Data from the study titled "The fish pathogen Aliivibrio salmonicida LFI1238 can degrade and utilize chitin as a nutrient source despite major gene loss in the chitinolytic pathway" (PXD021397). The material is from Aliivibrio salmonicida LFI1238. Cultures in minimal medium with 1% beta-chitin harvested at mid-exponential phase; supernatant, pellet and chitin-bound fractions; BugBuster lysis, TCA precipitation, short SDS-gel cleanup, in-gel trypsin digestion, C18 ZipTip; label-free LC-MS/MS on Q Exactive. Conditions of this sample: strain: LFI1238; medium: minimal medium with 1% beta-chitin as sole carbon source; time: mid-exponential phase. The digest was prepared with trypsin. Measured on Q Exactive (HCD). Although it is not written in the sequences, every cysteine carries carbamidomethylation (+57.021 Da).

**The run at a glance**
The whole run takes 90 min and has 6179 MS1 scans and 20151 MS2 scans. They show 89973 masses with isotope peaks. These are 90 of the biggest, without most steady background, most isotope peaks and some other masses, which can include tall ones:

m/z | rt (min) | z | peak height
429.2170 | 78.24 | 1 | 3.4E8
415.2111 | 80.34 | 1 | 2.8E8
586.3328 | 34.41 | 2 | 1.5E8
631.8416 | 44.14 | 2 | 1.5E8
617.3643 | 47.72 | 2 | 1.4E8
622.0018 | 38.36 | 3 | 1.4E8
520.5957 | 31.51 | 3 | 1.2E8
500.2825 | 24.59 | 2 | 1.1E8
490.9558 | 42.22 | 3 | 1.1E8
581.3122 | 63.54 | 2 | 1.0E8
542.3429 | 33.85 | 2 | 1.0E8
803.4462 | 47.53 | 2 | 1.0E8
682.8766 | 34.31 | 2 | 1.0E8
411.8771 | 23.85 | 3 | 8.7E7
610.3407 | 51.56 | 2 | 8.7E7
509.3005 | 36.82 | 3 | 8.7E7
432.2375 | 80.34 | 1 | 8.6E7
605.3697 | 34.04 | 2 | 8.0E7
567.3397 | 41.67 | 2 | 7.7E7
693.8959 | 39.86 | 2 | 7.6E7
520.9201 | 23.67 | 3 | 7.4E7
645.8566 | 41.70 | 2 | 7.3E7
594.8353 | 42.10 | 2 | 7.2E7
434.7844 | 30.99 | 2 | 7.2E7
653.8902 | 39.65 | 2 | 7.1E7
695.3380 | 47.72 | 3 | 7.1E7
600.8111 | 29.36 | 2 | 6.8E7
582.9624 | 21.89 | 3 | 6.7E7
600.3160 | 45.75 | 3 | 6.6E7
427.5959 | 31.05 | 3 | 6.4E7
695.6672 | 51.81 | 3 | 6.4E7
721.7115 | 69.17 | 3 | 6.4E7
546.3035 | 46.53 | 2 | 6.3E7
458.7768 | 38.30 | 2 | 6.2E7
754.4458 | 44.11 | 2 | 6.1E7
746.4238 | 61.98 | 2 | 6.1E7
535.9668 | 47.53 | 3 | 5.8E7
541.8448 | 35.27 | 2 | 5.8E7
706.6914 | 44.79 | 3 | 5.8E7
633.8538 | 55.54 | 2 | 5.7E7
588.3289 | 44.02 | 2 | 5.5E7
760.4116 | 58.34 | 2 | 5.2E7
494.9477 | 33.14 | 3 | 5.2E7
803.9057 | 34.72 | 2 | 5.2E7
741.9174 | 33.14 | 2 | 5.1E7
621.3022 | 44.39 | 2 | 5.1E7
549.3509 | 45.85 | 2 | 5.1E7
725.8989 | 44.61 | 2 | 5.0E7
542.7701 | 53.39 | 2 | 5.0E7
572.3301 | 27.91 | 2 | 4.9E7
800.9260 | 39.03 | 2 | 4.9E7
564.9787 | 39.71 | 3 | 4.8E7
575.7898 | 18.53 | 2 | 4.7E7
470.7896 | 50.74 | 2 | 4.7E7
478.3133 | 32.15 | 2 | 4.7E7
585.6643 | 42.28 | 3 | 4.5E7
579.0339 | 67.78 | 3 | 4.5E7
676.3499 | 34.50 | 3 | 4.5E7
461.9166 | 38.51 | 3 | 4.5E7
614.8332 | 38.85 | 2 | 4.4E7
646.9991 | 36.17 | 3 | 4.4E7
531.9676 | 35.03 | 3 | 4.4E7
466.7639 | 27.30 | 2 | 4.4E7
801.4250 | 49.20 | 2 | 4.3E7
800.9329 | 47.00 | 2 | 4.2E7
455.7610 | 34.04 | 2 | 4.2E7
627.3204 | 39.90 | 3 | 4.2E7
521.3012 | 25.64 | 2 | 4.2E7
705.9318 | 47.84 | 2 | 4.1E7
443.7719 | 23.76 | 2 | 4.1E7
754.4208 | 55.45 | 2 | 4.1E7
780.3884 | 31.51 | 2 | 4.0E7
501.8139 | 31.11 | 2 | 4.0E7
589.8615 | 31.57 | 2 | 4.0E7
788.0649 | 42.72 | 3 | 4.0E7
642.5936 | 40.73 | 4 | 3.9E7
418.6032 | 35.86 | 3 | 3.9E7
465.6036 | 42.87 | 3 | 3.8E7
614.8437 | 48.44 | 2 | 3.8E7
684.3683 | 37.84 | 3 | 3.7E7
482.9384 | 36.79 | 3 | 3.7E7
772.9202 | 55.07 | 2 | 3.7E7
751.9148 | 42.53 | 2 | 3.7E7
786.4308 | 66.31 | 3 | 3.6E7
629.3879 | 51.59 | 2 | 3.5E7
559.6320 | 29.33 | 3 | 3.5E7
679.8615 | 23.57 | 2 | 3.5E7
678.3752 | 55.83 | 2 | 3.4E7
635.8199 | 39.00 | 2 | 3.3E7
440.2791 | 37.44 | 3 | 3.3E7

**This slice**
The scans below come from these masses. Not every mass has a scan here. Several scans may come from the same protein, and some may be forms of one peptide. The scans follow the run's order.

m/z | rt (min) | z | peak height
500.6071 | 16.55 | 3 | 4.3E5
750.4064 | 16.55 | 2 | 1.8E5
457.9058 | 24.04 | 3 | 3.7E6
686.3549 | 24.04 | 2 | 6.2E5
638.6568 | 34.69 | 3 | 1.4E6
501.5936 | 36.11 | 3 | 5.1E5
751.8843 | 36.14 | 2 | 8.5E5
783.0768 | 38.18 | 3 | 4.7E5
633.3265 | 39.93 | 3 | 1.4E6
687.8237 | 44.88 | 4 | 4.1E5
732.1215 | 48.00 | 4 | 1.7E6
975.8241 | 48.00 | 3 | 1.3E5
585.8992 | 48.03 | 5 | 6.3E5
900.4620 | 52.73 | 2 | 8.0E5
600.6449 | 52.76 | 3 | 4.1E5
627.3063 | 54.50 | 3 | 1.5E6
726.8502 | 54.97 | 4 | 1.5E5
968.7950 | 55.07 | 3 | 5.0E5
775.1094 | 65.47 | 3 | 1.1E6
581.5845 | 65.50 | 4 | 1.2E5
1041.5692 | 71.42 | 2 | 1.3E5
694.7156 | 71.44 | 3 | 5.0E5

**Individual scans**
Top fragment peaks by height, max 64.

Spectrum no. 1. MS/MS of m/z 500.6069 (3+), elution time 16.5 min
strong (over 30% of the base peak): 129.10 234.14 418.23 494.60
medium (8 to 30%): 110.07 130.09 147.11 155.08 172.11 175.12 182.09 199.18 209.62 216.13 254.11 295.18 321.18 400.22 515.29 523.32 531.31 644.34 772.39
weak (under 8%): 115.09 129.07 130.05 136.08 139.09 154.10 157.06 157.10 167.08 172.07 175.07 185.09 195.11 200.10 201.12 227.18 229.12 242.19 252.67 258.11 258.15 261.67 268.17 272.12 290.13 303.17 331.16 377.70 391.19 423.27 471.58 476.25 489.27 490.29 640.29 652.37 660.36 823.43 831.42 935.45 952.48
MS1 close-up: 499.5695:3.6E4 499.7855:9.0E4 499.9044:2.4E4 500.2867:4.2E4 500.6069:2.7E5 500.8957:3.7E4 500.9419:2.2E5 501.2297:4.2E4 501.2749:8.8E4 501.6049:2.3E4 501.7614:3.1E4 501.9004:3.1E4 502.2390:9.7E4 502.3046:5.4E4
Fragment matches:
| m/z | ion |
|---|---|
| 147.11 | y(1) +K |
| 234.14 | y(2) +S |
| 321.18 | y(3) +S |
| 418.23 | y(4) +P |
| 209.62 | y(4)(2+) |
| 531.31 | y(5) +L |
| 660.36 | y(6) +E |
| 831.42 | y(8) +GN |
| 200.10 | b(2) +QA |
| 129.10 | y(1)-H2O |
| 130.09 | y(1)-NH3 |
| 216.13 | y(2)-H2O |
| 303.17 | y(3)-H2O |
| 400.22 | y(4)-H2O |
| 182.09 | b(2)-H2O |
| 295.18 | b(3)-H2O |
| 423.27 | b(4)-H2O |
| 523.32 | b(5)-NH3 |
| 261.67 | b(5)-H2O(2+) |
| 652.37 | b(6)-NH3 |
| 823.43 | b(8)-NH3 |
| 952.48 | b(9)-NH3 |
| 476.25 | b(9)-H2O(2+) |
| 172.11 | a(2) |
| 494.60 | prec-H2O(3+) |
| 157.06 | internal SS-H2O |
| 157.10 | internal PS-CO |
| 167.08 | internal PS-H2O |
| 172.07 | internal GN |
| 175.07 | internal SS |
| 185.09 | internal PS |
| 201.12 | internal VE-CO |
| 229.12 | internal VE |
| 242.19 | internal IK |
| 254.11 | internal PSS-H2O |
| 272.12 | internal PSS |
Shortlist:
* QAIKVEGNELPSSK 99%
From: Histidine biosynthesis bifunctional protein HisB (hisB, B6EJ90)

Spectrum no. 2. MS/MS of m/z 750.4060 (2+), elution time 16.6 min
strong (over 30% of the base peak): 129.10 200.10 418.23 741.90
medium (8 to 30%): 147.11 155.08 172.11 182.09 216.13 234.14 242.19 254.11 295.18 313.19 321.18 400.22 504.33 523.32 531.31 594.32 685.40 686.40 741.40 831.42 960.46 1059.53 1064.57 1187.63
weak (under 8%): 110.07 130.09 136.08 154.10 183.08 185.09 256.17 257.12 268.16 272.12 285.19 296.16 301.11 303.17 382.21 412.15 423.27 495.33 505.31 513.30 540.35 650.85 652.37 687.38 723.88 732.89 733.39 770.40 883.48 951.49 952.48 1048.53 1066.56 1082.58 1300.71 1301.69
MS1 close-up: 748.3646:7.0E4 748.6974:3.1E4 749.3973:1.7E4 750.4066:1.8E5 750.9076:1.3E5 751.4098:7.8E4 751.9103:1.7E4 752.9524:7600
Same neutral mass as scan 1, at another charge and at about the same time. Recurring here: that scan's b(2), y(1), y(2), y(3), y(4), y(5) and y(8).
Fragment matches:
| m/z | ion |
|---|---|
| 147.11 | y(1) +K |
| 234.14 | y(2) +S |
| 321.18 | y(3) +S |
| 418.23 | y(4) +P |
| 531.31 | y(5) +L |
| 831.42 | y(8) +GNE |
| 960.46 | y(9) +E |
| 1059.53 | y(10) +V |
| 1187.63 | y(11) +K |
| 594.32 | y(11)(2+) |
| 1300.71 | y(12) +I |
| 650.85 | y(12)(2+) |
| 200.10 | b(2) +QA |
| 313.19 | b(3) +I |
| 540.35 | b(5) +KV |
| 1082.58 | b(10) |
| 129.10 | y(1)-H2O |
| 130.09 | y(1)-NH3 |
| 216.13 | y(2)-H2O |
| 303.17 | y(3)-H2O |
| 400.22 | y(4)-H2O |
| 513.30 | y(5)-H2O |
| 182.09 | b(2)-H2O |
| 183.08 | b(2)-NH3 |
| 295.18 | b(3)-H2O |
| 296.16 | b(3)-NH3 |
| 423.27 | b(4)-H2O |
| 523.32 | b(5)-NH3 |
| 652.37 | b(6)-NH3 |
| 951.49 | b(9)-H2O |
| 952.48 | b(9)-NH3 |
| 1064.57 | b(10)-H2O |
| 172.11 | a(2) |
| 285.19 | a(3) |
| 741.40 | prec-H2O(2+) |
| 741.90 | prec-NH3(2+) |
| 185.09 | internal PS |
| 242.19 | internal IK |
| 254.11 | internal PSS-H2O |
| 272.12 | internal PSS |
| 301.11 | internal EGN |
Shortlist:
* QAIKVEGNELPSSK 99%
From: Histidine biosynthesis bifunctional protein HisB (hisB, B6EJ90)

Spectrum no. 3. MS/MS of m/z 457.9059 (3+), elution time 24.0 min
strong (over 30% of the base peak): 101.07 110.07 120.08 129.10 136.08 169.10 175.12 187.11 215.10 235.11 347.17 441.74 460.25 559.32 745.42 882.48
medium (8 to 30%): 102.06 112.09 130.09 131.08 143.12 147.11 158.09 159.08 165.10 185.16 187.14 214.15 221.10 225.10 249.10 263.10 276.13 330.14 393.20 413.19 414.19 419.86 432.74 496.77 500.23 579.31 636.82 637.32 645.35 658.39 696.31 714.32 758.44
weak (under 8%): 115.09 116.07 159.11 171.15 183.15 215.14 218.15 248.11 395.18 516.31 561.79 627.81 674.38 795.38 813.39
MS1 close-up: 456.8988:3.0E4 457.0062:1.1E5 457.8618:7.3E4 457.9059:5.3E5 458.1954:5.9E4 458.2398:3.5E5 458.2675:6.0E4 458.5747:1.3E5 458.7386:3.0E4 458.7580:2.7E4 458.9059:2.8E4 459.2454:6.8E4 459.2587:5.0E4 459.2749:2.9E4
Fragment matches:
| m/z | ion |
|---|---|
| 175.12 | y(1) +R |
| 347.17 | y(3) +GD |
| 460.25 | y(4) +I |
| 559.32 | y(5) +V |
| 658.39 | y(6) +V |
| 745.42 | y(7) +S |
| 882.48 | y(8) +H |
| 441.74 | y(8)(2+) |
| 579.31 | y(10)(2+) +FQ |
| 636.82 | y(11)(2+) +D |
| 215.10 | b(2) +VD |
| 714.32 | b(6) |
| 813.39 | b(7) +V |
| 158.09 | y(1)-NH3 |
| 330.14 | y(3)-NH3 |
| 432.74 | y(8)-H2O(2+) |
| 496.77 | y(9)-H2O(2+) |
| 627.81 | y(11)-H2O(2+) |
| 696.31 | b(6)-H2O |
| 795.38 | b(7)-H2O |
| 187.11 | a(2) |
| 225.10 | internal HS |
| 235.11 | internal DF-CO |
| 263.10 | internal DF |
| 276.13 | internal FQ |
| 413.19 | internal FQH |
| 500.23 | internal FQHS |
| 101.07 | imm(Q) |
| 110.07 | imm(H) |
| 112.09 | imm(R-NH3) |
| 120.08 | imm(F) |
| 637.32 | y(11)(2+) isotope |
Shortlist:
* VDFQHSVVIGDR 99%
From: Histidine biosynthesis bifunctional protein HisB (hisB, B6EJ90)

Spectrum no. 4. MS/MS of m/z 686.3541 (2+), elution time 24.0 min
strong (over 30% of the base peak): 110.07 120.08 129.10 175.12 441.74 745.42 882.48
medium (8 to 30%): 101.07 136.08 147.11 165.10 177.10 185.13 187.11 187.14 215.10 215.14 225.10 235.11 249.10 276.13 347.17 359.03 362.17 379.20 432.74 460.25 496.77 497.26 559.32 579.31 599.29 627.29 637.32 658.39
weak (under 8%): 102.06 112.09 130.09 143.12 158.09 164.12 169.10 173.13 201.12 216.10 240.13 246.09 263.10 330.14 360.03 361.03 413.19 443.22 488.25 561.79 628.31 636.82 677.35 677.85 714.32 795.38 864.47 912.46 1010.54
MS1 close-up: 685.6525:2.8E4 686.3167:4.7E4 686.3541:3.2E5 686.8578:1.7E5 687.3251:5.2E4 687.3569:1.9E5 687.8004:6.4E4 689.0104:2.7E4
The same neutral mass as scan 3, at another charge and at about the same time. The peaks in common include scan 3's y(4), y(5), y(6), y(7), y(8), y(8)(2+), y(10)(2+) and y(11)(2+).
Fragment matches:
| m/z | ion |
|---|---|
| 175.12 | y(1) +R |
| 347.17 | y(3) +GD |
| 460.25 | y(4) +I |
| 559.32 | y(5) +V |
| 658.39 | y(6) +V |
| 745.42 | y(7) +S |
| 882.48 | y(8) +H |
| 441.74 | y(8)(2+) |
| 1010.54 | y(9) +Q |
| 579.31 | y(10)(2+) +F |
| 636.82 | y(11)(2+) +D |
| 215.10 | b(2) +VD |
| 362.17 | b(3) +F |
| 627.29 | b(5) +QH |
| 714.32 | b(6) +S |
| 912.46 | b(8) +VV |
| 599.29 | b(11)(2+) +IGD |
| 158.09 | y(1)-NH3 |
| 330.14 | y(3)-NH3 |
| 443.22 | y(4)-NH3 |
| 864.47 | y(8)-H2O |
| 432.74 | y(8)-H2O(2+) |
| 496.77 | y(9)-H2O(2+) |
| 497.26 | y(9)-NH3(2+) |
| 628.31 | y(11)-NH3(2+) |
| 795.38 | b(7)-H2O |
| 187.11 | a(2) |
| 677.35 | prec-H2O(2+) |
| 225.10 | internal HS |
| 235.11 | internal DF-CO |
| 263.10 | internal DF |
| 276.13 | internal FQ |
| 413.19 | internal FQH |
| 101.07 | imm(Q) |
| 110.07 | imm(H) |
| 112.09 | imm(R-NH3) |
| 120.08 | imm(F) |
| 637.32 | y(11)(2+) isotope |
| 677.85 | prec-H2O(2+) isotope |
Shortlist:
* VDFQHSVVIGDR 99%
From: Histidine biosynthesis bifunctional protein HisB (hisB, B6EJ90)

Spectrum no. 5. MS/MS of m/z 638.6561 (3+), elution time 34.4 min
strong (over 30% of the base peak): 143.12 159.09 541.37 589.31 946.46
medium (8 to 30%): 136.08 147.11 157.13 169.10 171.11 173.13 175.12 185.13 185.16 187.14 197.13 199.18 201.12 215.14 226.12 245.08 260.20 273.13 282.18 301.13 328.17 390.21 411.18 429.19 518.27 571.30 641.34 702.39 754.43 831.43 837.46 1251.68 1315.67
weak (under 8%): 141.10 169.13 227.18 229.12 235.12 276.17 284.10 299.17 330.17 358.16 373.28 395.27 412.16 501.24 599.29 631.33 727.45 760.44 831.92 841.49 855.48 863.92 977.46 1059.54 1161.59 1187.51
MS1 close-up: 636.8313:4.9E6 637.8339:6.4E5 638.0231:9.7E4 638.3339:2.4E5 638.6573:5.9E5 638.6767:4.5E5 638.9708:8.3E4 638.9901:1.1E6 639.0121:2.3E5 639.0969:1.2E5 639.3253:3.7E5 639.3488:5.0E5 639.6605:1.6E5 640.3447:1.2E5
Fragment matches:
| m/z | ion |
|---|---|
| 147.11 | y(1) +K |
| 260.20 | y(2) +L |
| 373.28 | y(3) +I |
| 187.14 | y(3)(2+) |
| 541.37 | y(5) +PA |
| 727.45 | y(6) +W |
| 841.49 | y(7) +N |
| 1315.67 | y(11) |
| 171.11 | b(2) +GI |
| 299.17 | b(3) +Q |
| 599.29 | b(5) +YH |
| 1187.51 | b(10) |
| 1251.68 | y(11)-CH4SO |
| 863.92 | y(14)-NH3(2+) |
| 143.12 | a(2) |
| 571.30 | a(5) |
| 282.18 | internal PAI |
| 395.27 | internal PAIL |
| 429.19 | internal QYH |
| 136.08 | imm(Y) |
| 159.09 | imm(W) |
Shortlist:
* GIQYHPETM(ox)NWPAILK 99%
From: Histidine biosynthesis bifunctional protein HisB (hisB, B6EJ90)

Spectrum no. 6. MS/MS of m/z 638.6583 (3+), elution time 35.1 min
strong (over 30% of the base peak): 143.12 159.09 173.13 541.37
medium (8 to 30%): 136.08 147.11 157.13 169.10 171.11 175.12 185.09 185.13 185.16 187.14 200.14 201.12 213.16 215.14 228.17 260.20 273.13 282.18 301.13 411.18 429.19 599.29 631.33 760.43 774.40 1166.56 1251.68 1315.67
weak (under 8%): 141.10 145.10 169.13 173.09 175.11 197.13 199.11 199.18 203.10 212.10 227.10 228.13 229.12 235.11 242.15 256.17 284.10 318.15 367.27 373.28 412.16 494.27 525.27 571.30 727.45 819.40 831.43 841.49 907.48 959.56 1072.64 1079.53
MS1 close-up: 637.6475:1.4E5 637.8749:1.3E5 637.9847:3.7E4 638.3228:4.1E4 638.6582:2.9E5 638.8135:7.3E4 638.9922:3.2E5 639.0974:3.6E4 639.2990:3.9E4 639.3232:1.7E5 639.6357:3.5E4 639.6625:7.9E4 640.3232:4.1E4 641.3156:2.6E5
Same precursor as scan 5. The peaks in common include that scan's y(1), y(2), y(3), y(3)(2+), y(5), y(6), y(7) and y(11).
Fragment matches:
| m/z | ion |
|---|---|
| 147.11 | y(1) +K |
| 260.20 | y(2) +L |
| 373.28 | y(3) +I |
| 187.14 | y(3)(2+) |
| 541.37 | y(5) +PA |
| 727.45 | y(6) +W |
| 841.49 | y(7) +N |
| 1315.67 | y(11) |
| 171.11 | b(2) +GI |
| 599.29 | b(5) +QYH |
| 1251.68 | y(11)-CH4SO |
| 143.12 | a(2) |
| 571.30 | a(5) |
| 282.18 | internal PAI |
| 429.19 | internal QYH |
| 136.08 | imm(Y) |
| 159.09 | imm(W) |
Shortlist:
* GIQYHPETM(ox)NWPAILK 99%
From: Histidine biosynthesis bifunctional protein HisB (hisB, B6EJ90)

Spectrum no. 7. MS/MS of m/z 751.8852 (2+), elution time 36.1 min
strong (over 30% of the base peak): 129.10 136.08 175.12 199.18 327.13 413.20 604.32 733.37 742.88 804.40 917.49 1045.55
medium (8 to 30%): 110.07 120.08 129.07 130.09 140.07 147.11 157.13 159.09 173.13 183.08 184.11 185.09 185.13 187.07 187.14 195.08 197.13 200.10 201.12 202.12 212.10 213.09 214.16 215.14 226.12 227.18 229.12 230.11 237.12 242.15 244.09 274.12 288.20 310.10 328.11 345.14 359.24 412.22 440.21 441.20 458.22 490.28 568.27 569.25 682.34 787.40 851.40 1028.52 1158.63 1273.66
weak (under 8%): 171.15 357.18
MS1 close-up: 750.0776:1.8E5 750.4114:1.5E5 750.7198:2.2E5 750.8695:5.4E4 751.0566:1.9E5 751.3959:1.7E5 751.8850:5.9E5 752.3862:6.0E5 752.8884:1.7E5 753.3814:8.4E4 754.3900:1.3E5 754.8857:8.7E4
Fragment matches:
| m/z | ion |
|---|---|
| 175.12 | y(1) +R |
| 288.20 | y(2) +I |
| 359.24 | y(3) +A |
| 490.28 | y(4) +M |
| 604.32 | y(5) +N |
| 733.37 | y(6) +E |
| 804.40 | y(7) +A |
| 917.49 | y(8) +L |
| 1045.55 | y(9) +Q |
| 1158.63 | y(10) +L |
| 1273.66 | y(11) +D |
| 230.11 | b(2) +QT |
| 345.14 | b(3) +D |
| 458.22 | b(4) +L |
| 1028.52 | y(9)-NH3 |
| 212.10 | b(2)-H2O |
| 213.09 | b(2)-NH3 |
| 327.13 | b(3)-H2O |
| 328.11 | b(3)-NH3 |
| 440.21 | b(4)-H2O |
| 441.20 | b(4)-NH3 |
| 568.27 | b(5)-H2O |
| 569.25 | b(5)-NH3 |
| 682.34 | b(6)-NH3 |
| 202.12 | a(2) |
| 742.88 | prec-H2O(2+) |
| 157.13 | internal LA-CO |
| 185.13 | internal LA |
| 201.12 | internal DL-CO |
| 214.16 | internal LQ-CO |
| 229.12 | internal DL |
| 242.15 | internal LQ |
| 244.09 | internal EN |
| 357.18 | internal DLQ |
Shortlist:
* QTDLQLAENMAIR 99%
From: Histidine biosynthesis bifunctional protein HisB (hisB, B6EJ90)

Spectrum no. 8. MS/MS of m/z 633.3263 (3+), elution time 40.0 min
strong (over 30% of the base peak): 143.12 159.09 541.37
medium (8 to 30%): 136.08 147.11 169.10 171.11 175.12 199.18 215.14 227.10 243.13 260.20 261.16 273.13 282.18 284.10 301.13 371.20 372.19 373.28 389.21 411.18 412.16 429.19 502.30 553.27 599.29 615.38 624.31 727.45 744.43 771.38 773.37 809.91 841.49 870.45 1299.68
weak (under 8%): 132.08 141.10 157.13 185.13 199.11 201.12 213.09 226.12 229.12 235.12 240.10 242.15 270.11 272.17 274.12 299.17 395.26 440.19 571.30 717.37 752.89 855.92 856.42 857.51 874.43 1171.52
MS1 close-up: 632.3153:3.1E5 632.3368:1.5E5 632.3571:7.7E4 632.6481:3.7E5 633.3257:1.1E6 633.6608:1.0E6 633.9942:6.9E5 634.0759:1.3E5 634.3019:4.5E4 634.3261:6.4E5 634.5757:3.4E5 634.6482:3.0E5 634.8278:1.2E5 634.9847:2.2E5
Against scan 5, the neutral mass is about 15.99 Da lighter. Recurring here: scan 5's b(3), b(5), y(1), y(2), y(3), y(5), y(6) and y(7). Shifted by that mass: scan 5's b(10) to 1171.52, y(11) to 1299.68.
Fragment matches:
| m/z | ion |
|---|---|
| 147.11 | y(1) +K |
| 260.20 | y(2) +L |
| 373.28 | y(3) +I |
| 541.37 | y(5) +PA |
| 727.45 | y(6) +W |
| 841.49 | y(7) +N |
| 1299.68 | y(11) |
| 171.11 | b(2) +GI |
| 299.17 | b(3) +Q |
| 599.29 | b(5) +YH |
| 1171.52 | b(10) |
| 855.92 | y(14)-NH3(2+) |
| 143.12 | a(2) |
| 571.30 | a(5) |
| 141.10 | internal PA-CO |
| 157.13 | internal AI-CO |
| 169.10 | internal PA |
| 185.13 | internal AI |
| 199.11 | internal PE-CO |
| 227.10 | internal PE |
| 235.12 | internal HP |
| 242.15 | internal IQ |
| 273.13 | internal YH-CO |
| 282.18 | internal PAI |
| 301.13 | internal YH |
| 395.26 | internal PAIL |
| 429.19 | internal QYH |
| 136.08 | imm(Y) |
| 159.09 | imm(W) |
| 856.42 | y(14)-NH3(2+) isotope |
Shortlist:
* GIQYHPETMNWPAILK 99%
From: Histidine biosynthesis bifunctional protein HisB (hisB, B6EJ90)

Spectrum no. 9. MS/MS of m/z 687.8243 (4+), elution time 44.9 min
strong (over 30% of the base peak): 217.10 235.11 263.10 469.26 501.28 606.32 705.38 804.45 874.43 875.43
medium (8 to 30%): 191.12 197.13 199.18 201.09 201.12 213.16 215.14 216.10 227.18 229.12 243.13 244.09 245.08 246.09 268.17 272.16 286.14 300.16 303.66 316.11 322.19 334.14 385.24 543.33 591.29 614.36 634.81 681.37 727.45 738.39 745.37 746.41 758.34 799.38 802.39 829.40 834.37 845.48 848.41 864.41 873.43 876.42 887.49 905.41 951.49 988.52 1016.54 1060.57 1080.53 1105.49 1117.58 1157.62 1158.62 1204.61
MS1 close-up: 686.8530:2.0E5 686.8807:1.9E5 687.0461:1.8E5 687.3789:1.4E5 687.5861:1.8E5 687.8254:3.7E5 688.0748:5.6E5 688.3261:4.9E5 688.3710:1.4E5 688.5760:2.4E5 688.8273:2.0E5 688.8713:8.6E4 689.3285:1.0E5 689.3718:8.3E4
Fragment matches:
| m/z | ion |
|---|---|
| 322.19 | y(2) +FR |
| 469.26 | y(3) +F |
| 606.32 | y(4) +H |
| 303.66 | y(4)(2+) |
| 705.38 | y(5) +V |
| 804.45 | y(6) +V |
| 951.49 | y(7) +M(ox) |
| 1080.53 | y(8) +E |
| 591.29 | y(9)(2+) +T |
| 634.81 | y(10)(2+) +S |
| 829.40 | y(21)(3+) |
| 263.10 | b(2) +FD |
| 334.14 | b(3) +A |
| 887.49 | y(7)-CH4SO |
| 1016.54 | y(8)-CH4SO |
| 1117.58 | y(9)-CH4SO |
| 1204.61 | y(10)-CH4SO |
| 235.11 | a(2) |
| 286.14 | internal GDL |
| 316.11 | internal DAE |
Shortlist:
* FDAEFSRDQVGDLSTEM(ox)VVHFFR 99%
From: Histidine biosynthesis bifunctional protein HisB (hisB, B6EJ90)

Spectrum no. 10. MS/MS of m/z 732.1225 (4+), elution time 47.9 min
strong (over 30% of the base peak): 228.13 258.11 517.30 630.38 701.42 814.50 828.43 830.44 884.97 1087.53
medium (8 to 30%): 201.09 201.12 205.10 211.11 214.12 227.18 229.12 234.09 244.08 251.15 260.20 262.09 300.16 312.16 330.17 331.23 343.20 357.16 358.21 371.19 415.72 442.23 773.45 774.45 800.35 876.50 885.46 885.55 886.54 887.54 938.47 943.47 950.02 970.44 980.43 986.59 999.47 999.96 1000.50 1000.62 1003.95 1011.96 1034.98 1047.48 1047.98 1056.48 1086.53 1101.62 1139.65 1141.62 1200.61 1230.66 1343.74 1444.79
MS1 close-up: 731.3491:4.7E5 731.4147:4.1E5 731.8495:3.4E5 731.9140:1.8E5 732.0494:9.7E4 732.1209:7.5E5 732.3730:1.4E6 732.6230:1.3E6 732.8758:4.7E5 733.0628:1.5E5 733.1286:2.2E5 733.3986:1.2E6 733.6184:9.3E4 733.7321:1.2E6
Fragment matches:
| m/z | ion |
|---|---|
| 260.20 | y(2) +LK |
| 331.23 | y(3) +A |
| 517.30 | y(5) +GE |
| 630.38 | y(6) +L |
| 701.42 | y(7) +A |
| 814.50 | y(8) +L |
| 986.59 | y(10) +TA |
| 1101.62 | y(11) +D |
| 1230.66 | y(12) +E |
| 1343.74 | y(13) +I |
| 1444.79 | y(14) +T |
| 228.13 | b(2) +IN |
| 442.23 | b(4) +VD |
| 970.44 | b(17)(2+) |
| 1056.48 | b(19)(2+) +TA |
| 211.11 | b(2)-NH3 |
| 1011.96 | b(18)-H2O(2+) |
| 1047.48 | b(19)-H2O(2+) |
| 1047.98 | b(19)-NH3(2+) |
| 201.09 | internal EA |
| 201.12 | internal DL-CO |
| 214.12 | internal NV |
| 229.12 | internal DL |
| 251.15 | internal LH |
| 258.11 | internal GEA |
| 300.16 | internal LGE |
| 371.19 | internal ALGE |
Shortlist:
* INVDGDLHIDDHHTIEDTALALGEALK 99%
From: Histidine biosynthesis bifunctional protein HisB (hisB, B6EJ90)

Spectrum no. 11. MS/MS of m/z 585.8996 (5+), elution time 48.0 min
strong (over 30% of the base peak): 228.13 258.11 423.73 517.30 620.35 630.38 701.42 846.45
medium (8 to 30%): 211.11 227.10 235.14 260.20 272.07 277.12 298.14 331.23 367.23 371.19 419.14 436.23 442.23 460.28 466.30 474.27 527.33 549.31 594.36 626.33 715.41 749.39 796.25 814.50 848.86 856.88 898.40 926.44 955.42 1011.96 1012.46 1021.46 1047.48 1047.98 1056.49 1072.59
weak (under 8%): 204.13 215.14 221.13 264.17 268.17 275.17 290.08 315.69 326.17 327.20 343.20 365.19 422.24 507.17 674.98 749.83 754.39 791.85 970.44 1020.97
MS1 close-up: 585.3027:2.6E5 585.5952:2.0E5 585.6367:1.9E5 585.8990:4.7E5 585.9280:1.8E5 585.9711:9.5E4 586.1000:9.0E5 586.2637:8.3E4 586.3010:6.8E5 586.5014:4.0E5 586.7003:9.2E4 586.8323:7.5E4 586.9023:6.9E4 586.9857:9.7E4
Same neutral mass as scan 10, at another charge and at about the same time. Shared peaks include scan 10's b(17)(2+), b(19)(2+), y(2), y(3), y(5), y(6), y(7) and y(8).
Fragment matches:
| m/z | ion |
|---|---|
| 260.20 | y(2) +LK |
| 331.23 | y(3) +A |
| 460.28 | y(4) +E |
| 517.30 | y(5) +G |
| 630.38 | y(6) +L |
| 315.69 | y(6)(2+) |
| 701.42 | y(7) +A |
| 814.50 | y(8) +L |
| 228.13 | b(2) +IN |
| 327.20 | b(3) +V |
| 442.23 | b(4) +D |
| 970.44 | b(17)(2+) |
| 1020.97 | b(18)(2+) +T |
| 1056.49 | b(19)(2+) +A |
| 211.11 | b(2)-NH3 |
| 1011.96 | b(18)-H2O(2+) |
| 1012.46 | b(18)-NH3(2+) |
| 1047.48 | b(19)-H2O(2+) |
| 1047.98 | b(19)-NH3(2+) |
| 215.14 | internal TI |
| 258.11 | internal GEA |
| 371.19 | internal ALGE |
| 1021.46 | b(18)(2+) isotope |
Shortlist:
* INVDGDLHIDDHHTIEDTALALGEALK 99%
From: Histidine biosynthesis bifunctional protein HisB (hisB, B6EJ90)

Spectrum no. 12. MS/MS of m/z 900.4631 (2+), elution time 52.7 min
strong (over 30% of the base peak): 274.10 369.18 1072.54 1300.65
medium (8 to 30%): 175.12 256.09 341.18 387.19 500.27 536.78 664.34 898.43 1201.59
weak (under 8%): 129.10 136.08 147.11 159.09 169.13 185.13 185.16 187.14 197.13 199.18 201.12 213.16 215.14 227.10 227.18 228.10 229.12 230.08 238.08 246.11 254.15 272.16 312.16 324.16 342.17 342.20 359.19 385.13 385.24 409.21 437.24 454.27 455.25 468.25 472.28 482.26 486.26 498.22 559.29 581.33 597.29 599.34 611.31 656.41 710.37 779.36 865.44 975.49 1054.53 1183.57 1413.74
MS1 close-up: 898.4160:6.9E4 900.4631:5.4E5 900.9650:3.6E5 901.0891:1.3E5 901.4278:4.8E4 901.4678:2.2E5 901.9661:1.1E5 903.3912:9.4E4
Fragment matches:
| m/z | ion |
|---|---|
| 175.12 | y(1) +R |
| 664.34 | y(5) |
| 779.36 | y(6) +D |
| 975.49 | y(8) +PV |
| 1072.54 | y(9) +P |
| 536.78 | y(9)(2+) |
| 1201.59 | y(10) +E |
| 1300.65 | y(11) +V |
| 1413.74 | y(12) +I |
| 274.10 | b(3) +DGT |
| 387.19 | b(4) +L |
| 500.27 | b(5) +I |
| 599.34 | b(6) +V |
| 1054.53 | y(9)-H2O |
| 1183.57 | y(10)-H2O |
| 256.09 | b(3)-H2O |
| 369.18 | b(4)-H2O |
| 482.26 | b(5)-H2O |
| 581.33 | b(6)-H2O |
| 710.37 | b(7)-H2O |
| 246.11 | a(3) |
| 359.19 | a(4) |
| 472.28 | a(5) |
| 169.13 | internal PV-CO |
| 185.16 | internal IV-CO |
| 187.14 | internal TL-CO |
| 197.13 | internal PV |
| 199.18 | internal LI-CO |
| 201.12 | internal VE-CO |
| 213.16 | internal IV |
| 215.14 | internal TL |
| 227.10 | internal EP |
| 227.18 | internal LI |
| 229.12 | internal VE |
| 254.15 | internal GTL-H2O |
| 272.16 | internal GTL |
| 312.16 | internal PVD |
| 324.16 | internal EPP |
| 342.20 | internal IVE |
| 385.24 | internal GTLI |
| 409.21 | internal PPVD |
Shortlist:
* DGTLIVEPPVDFQVDR 99%
From: Histidine biosynthesis bifunctional protein HisB (hisB, B6EJ90)

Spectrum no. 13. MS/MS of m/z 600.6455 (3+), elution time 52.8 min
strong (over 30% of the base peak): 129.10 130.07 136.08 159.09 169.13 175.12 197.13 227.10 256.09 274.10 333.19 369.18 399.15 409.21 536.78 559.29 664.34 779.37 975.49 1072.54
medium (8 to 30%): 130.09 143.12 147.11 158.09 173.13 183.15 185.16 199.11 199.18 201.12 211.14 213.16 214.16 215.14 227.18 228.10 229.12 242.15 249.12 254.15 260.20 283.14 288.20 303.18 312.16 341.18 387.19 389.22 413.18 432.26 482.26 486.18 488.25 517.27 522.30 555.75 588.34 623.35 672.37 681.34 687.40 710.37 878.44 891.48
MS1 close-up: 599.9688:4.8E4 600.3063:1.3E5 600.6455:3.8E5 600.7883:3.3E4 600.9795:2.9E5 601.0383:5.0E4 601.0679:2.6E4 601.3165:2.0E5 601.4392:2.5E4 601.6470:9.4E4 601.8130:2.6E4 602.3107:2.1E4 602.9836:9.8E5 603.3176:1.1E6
Same neutral mass as scan 12, in a different charge state and at about the same time. Shared peaks include that scan's b(3), b(4), y(1), y(5), y(6), y(8), y(9) and y(9)(2+).
Fragment matches:
| m/z | ion |
|---|---|
| 175.12 | y(1) +R |
| 389.22 | y(3) +VD |
| 517.27 | y(4) +Q |
| 664.34 | y(5) +F |
| 779.37 | y(6) +D |
| 878.44 | y(7) +V |
| 975.49 | y(8) +P |
| 488.25 | y(8)(2+) |
| 1072.54 | y(9) +P |
| 536.78 | y(9)(2+) |
| 274.10 | b(3) +DGT |
| 387.19 | b(4) +L |
| 158.09 | y(1)-NH3 |
| 256.09 | b(3)-H2O |
| 369.18 | b(4)-H2O |
| 482.26 | b(5)-H2O |
| 710.37 | b(7)-H2O |
| 312.16 | internal PVD |
| 409.21 | internal PPVD |
Shortlist:
* DGTLIVEPPVDFQVDR 99%
From: Histidine biosynthesis bifunctional protein HisB (hisB, B6EJ90)

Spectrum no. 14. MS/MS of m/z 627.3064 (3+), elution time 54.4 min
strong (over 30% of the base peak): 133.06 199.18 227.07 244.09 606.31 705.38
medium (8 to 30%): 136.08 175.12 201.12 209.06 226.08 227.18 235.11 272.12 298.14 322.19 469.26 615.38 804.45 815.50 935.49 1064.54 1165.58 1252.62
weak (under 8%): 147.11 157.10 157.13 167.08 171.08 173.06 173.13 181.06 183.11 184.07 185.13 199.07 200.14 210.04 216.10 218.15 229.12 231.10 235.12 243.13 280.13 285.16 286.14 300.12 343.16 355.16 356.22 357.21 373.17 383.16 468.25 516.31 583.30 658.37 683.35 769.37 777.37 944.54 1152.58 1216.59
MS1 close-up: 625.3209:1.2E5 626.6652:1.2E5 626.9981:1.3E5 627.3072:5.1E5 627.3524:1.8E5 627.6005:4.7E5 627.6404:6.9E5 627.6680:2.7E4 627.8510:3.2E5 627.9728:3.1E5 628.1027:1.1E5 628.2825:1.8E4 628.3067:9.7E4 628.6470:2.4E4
Relative to scan 9, this peptide measures about 868.37 Da lighter. The peaks in common include that scan's y(2), y(3), y(4), y(5) and y(6).
Fragment matches:
| m/z | ion |
|---|---|
| 175.12 | y(1) +R |
| 322.19 | y(2) +F |
| 469.26 | y(3) +F |
| 606.31 | y(4) +H |
| 705.38 | y(5) +V |
| 804.45 | y(6) +V |
| 935.49 | y(7) +M |
| 468.25 | y(7)(2+) |
| 1064.54 | y(8) +E |
| 1165.58 | y(9) +T |
| 583.30 | y(9)(2+) |
| 1252.62 | y(10) +S |
| 683.35 | y(11)(2+) +L |
| 769.37 | y(13)(2+) +GD |
| 244.09 | b(2) +DQ |
| 343.16 | b(3) +V |
| 226.08 | b(2)-H2O |
| 227.07 | b(2)-NH3 |
| 383.16 | b(4)-NH3 |
| 216.10 | a(2) |
| 157.10 | internal VG |
| 173.06 | internal GD |
| 173.13 | internal LS-CO |
| 183.11 | internal LS-H2O |
| 201.12 | internal LS |
| 229.12 | internal DL |
| 231.10 | internal TE |
| 272.12 | internal VGD |
| 285.16 | internal QVG |
| 286.14 | internal GDL |
| 373.17 | internal GDLS |
Shortlist:
* DQVGDLSTEMVVHFFR 99%
From: Histidine biosynthesis bifunctional protein HisB (hisB, B6EJ90)
Probably co-isolated: IIEAFFPHPVLNPSESLVNAIAK [z=4] - y(1) 147.11, y(2) 218.15, b(2) 227.18, b(3) 356.22, y(5) 516.31, y(6) 615.38, y(8) 815.50, y(9) 944.54

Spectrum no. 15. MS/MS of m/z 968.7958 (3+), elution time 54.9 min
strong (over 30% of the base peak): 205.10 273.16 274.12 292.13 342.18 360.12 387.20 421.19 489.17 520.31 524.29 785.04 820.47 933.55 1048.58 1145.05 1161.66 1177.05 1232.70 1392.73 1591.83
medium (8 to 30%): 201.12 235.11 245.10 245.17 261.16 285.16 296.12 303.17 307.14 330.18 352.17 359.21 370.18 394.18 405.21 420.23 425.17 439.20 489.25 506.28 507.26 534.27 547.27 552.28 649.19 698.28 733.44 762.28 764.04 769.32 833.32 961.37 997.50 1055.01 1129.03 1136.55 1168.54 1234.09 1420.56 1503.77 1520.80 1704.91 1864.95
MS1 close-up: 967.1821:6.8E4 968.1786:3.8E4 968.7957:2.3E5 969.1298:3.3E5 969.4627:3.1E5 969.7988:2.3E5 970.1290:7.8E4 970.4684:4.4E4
Fragment matches:
| m/z | ion |
|---|---|
| 520.31 | y(4) |
| 733.44 | y(6) +GR |
| 820.47 | y(7) +S |
| 933.55 | y(8) +L |
| 1048.58 | y(9) +D |
| 1161.66 | y(10) +L |
| 1232.70 | y(11) +A |
| 1392.73 | y(12) +C |
| 1520.80 | y(13) +Q |
| 1591.83 | y(14) +A |
| 1704.91 | y(15) +L |
| 1864.95 | y(16) +C |
| 997.50 | y(17)(2+) +E |
| 1055.01 | y(18)(2+) +D |
| 1177.05 | y(20)(2+) +PM(ox) |
| 205.10 | b(2) +FG |
| 352.17 | b(3) +F |
| 439.20 | b(4) +S |
| 552.28 | b(5) +L |
| 1503.77 | y(13)-NH3 |
| 1145.05 | y(20)-CH4SO(2+) |
| 1168.54 | y(20)-NH3(2+) |
| 421.19 | b(4)-H2O |
| 534.27 | b(5)-H2O |
| 524.29 | a(5) |
| 201.12 | internal SL |
| 235.11 | internal FS |
| 245.10 | internal PM(ox) |
| 274.12 | internal GFS-H2O |
| 292.13 | internal GFS |
| 360.12 | internal PM(ox)D |
| 405.21 | internal GFSL |
| 489.17 | internal PM(ox)DE |
| 649.19 | internal PM(ox)DEC |
| 762.28 | internal PM(ox)DECL |
Shortlist:
* FGFSLPM(ox)DECLAQCALDLSGRPYLK 99%
From: Histidine biosynthesis bifunctional protein HisB (hisB, B6EJ90)

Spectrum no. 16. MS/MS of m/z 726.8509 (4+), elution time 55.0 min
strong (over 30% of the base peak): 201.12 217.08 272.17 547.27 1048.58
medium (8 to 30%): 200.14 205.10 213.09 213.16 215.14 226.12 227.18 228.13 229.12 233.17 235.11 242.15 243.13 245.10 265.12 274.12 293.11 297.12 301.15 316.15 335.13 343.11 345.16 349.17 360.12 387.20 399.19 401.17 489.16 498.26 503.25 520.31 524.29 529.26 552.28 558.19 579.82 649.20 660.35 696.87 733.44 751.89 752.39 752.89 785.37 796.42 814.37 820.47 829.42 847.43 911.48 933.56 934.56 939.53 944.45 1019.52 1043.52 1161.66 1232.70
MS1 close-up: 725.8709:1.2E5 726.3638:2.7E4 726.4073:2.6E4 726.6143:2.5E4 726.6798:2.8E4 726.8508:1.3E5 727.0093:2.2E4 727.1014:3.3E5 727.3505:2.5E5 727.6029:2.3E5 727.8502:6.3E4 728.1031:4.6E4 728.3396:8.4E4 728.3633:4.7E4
The same neutral mass as scan 15, in a different charge state and at about the same time. Shared peaks include scan 15's b(5), y(4), y(6), y(7), y(8), y(9), y(10) and y(11).
Fragment matches:
| m/z | ion |
|---|---|
| 520.31 | y(4) |
| 733.44 | y(6) +GR |
| 820.47 | y(7) +S |
| 933.56 | y(8) +L |
| 1048.58 | y(9) +D |
| 1161.66 | y(10) +L |
| 1232.70 | y(11) +A |
| 696.87 | y(12)(2+) +C |
| 796.42 | y(14)(2+) +AQ |
| 205.10 | b(2) +FG |
| 552.28 | b(5) +FSL |
| 751.89 | y(13)-H2O(2+) |
| 752.39 | y(13)-NH3(2+) |
| 524.29 | a(5) |
| 752.89 | y(13)-NH3(2+) isotope |
| 934.56 | y(8) isotope |
Shortlist:
* FGFSLPM(ox)DECLAQCALDLSGRPYLK 90%
From: Histidine biosynthesis bifunctional protein HisB (hisB, B6EJ90)

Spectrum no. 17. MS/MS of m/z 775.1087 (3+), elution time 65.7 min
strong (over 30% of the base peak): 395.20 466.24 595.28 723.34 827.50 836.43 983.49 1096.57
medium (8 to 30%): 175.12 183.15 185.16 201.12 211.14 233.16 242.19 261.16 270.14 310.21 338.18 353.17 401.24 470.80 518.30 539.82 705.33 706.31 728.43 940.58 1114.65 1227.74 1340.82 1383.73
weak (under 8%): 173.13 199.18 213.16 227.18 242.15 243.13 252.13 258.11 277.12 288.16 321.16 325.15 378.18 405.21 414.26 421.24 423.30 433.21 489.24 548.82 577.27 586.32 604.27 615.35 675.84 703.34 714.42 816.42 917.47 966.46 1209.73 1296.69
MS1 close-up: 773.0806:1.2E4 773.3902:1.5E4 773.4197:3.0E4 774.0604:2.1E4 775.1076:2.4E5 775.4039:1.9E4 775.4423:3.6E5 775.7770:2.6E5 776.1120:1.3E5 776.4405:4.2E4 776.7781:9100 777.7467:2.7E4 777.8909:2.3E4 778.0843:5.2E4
Fragment matches:
| m/z | ion |
|---|---|
| 175.12 | y(1) +R |
| 338.18 | y(2) +Y |
| 395.20 | y(3) +G |
| 466.24 | y(4) +A |
| 595.28 | y(5) +E |
| 723.34 | y(6) +Q |
| 836.43 | y(7) +L |
| 983.49 | y(8) +F |
| 1096.57 | y(9) +L |
| 1296.69 | y(11) +SL |
| 1383.73 | y(12) +S |
| 242.19 | b(2) +LK |
| 518.30 | b(4) +FE |
| 615.35 | b(5) +P |
| 728.43 | b(6) +L |
| 827.50 | b(7) +V |
| 414.26 | b(7)(2+) |
| 940.58 | b(8) +I |
| 470.80 | b(8)(2+) |
| 1114.65 | b(10) +SS |
| 1227.74 | b(11) +L |
| 1340.82 | b(12) +L |
| 321.16 | y(2)-NH3 |
| 378.18 | y(3)-NH3 |
| 577.27 | y(5)-H2O |
| 705.33 | y(6)-H2O |
| 706.31 | y(6)-NH3 |
| 353.17 | y(6)-H2O(2+) |
| 966.46 | y(8)-NH3 |
| 548.82 | b(10)-H2O(2+) |
| 1209.73 | b(11)-H2O |
| 173.13 | internal IS-CO |
| 183.15 | internal PL-CO |
| 185.16 | internal LV-CO |
| 199.18 | internal LL-CO |
| 201.12 | internal IS |
| 211.14 | internal PL |
| 213.16 | internal LV |
| 227.18 | internal LL |
| 233.16 | internal LF-CO |
| 242.15 | internal LQ |
| 258.11 | internal QE |
| 261.16 | internal LF |
| 270.14 | internal ISS-H2O |
| 277.12 | internal FE |
| 288.16 | internal ISS |
| 310.21 | internal PLV |
| 401.24 | internal ISSL |
| 405.21 | internal KFE |
| 423.30 | internal PLVI |
Shortlist:
* LKFEPLVISSLLFLQEAGYR 99%
From: Histidine biosynthesis bifunctional protein HisB (hisB, B6EJ90)

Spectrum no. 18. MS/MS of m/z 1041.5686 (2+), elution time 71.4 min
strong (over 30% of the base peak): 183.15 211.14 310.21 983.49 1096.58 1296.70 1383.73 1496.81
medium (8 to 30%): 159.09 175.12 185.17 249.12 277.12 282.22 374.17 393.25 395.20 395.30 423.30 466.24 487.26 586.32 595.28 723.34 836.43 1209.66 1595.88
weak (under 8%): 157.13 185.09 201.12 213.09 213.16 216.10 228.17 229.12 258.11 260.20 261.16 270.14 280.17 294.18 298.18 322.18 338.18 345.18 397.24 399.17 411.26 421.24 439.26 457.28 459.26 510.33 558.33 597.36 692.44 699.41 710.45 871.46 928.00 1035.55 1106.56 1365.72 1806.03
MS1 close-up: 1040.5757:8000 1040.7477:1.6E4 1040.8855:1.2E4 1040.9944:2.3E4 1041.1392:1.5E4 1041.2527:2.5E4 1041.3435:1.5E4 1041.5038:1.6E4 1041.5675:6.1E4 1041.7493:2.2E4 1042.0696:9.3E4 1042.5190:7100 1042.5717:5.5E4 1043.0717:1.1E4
Compared with scan 17, this peptide measures about 241.18 Da lighter. Shared peaks include that scan's y(4), y(5), y(6), y(7), y(8), y(9), y(11) and y(12). Moved by the same mass: that scan's b(4) to 277.12 (b(2) here), b(5) to 374.17 (b(3) here), b(6) to 487.26 (b(4) here), b(7) to 586.32 (b(5) here), b(8) to 699.41 (b(6) here).
Fragment matches:
| m/z | ion |
|---|---|
| 175.12 | y(1) +R |
| 338.18 | y(2) +Y |
| 395.20 | y(3) +G |
| 466.24 | y(4) +A |
| 595.28 | y(5) +E |
| 723.34 | y(6) +Q |
| 836.43 | y(7) +L |
| 983.49 | y(8) +F |
| 1096.58 | y(9) +L |
| 1209.66 | y(10) +L |
| 1296.70 | y(11) +S |
| 1383.73 | y(12) +S |
| 1496.81 | y(13) +I |
| 1595.88 | y(14) +V |
| 1806.03 | y(16) +PL |
| 277.12 | b(2) +FE |
| 374.17 | b(3) +P |
| 487.26 | b(4) +L |
| 586.32 | b(5) +V |
| 699.41 | b(6) +I |
| 1365.72 | y(12)-H2O |
| 249.12 | a(2) |
| 459.26 | a(4) |
| 558.33 | a(5) |
| 183.15 | internal PL-CO |
| 185.17 | internal LV-CO |
| 201.12 | internal IS |
| 211.14 | internal PL |
| 213.16 | internal LV |
| 258.11 | internal QE |
| 261.16 | internal LF |
| 310.21 | internal PLV |
| 423.30 | internal PLVI |
| 439.26 | internal EPLV |
| 510.33 | internal PLVIS |
| 597.36 | internal PLVISS |
Shortlist:
* FEPLVISSLLFLQEAGYR 99%
From: Histidine biosynthesis bifunctional protein HisB (hisB, B6EJ90)

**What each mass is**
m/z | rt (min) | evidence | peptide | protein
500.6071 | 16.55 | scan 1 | QAIKVEGNELPSSK | hisB
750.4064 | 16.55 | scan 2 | QAIKVEGNELPSSK | hisB
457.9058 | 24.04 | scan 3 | VDFQHSVVIGDR | hisB
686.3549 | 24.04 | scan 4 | VDFQHSVVIGDR | hisB
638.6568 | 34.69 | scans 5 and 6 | GIQYHPETM(ox)NWPAILK | hisB
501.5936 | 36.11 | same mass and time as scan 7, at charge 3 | QTDLQLAENMAIR | hisB
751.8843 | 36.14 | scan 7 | QTDLQLAENMAIR | hisB
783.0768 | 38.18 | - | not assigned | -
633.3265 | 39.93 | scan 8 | GIQYHPETMNWPAILK | hisB
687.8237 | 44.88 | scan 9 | FDAEFSRDQVGDLSTEM(ox)VVHFFR | hisB
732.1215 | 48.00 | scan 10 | INVDGDLHIDDHHTIEDTALALGEALK | hisB
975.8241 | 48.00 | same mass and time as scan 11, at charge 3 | INVDGDLHIDDHHTIEDTALALGEALK | hisB
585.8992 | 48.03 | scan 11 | INVDGDLHIDDHHTIEDTALALGEALK | hisB
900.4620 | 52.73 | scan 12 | DGTLIVEPPVDFQVDR | hisB
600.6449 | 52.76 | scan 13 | DGTLIVEPPVDFQVDR | hisB
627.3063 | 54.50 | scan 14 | DQVGDLSTEMVVHFFR | hisB
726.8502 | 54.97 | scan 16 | FGFSLPM(ox)DECLAQCALDLSGRPYLK | hisB
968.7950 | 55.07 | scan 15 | FGFSLPM(ox)DECLAQCALDLSGRPYLK | hisB
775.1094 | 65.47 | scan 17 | LKFEPLVISSLLFLQEAGYR | hisB
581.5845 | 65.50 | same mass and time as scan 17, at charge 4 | LKFEPLVISSLLFLQEAGYR | hisB
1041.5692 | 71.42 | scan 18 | FEPLVISSLLFLQEAGYR | hisB
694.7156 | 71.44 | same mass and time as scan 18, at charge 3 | FEPLVISSLLFLQEAGYR | hisB

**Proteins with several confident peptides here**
- Scans 1, 2, 3, 4, 5, 6, 7, 8, 9, 10, 11, 12, 13, 14, 15, 16, 17 and 18: 11 peptides of Histidine biosynthesis bifunctional protein HisB (hisB, B6EJ90). These scans cover residues 13-28, 32-51, 122-162, 220-246, 258-305 and 341-354 of its 357 residues.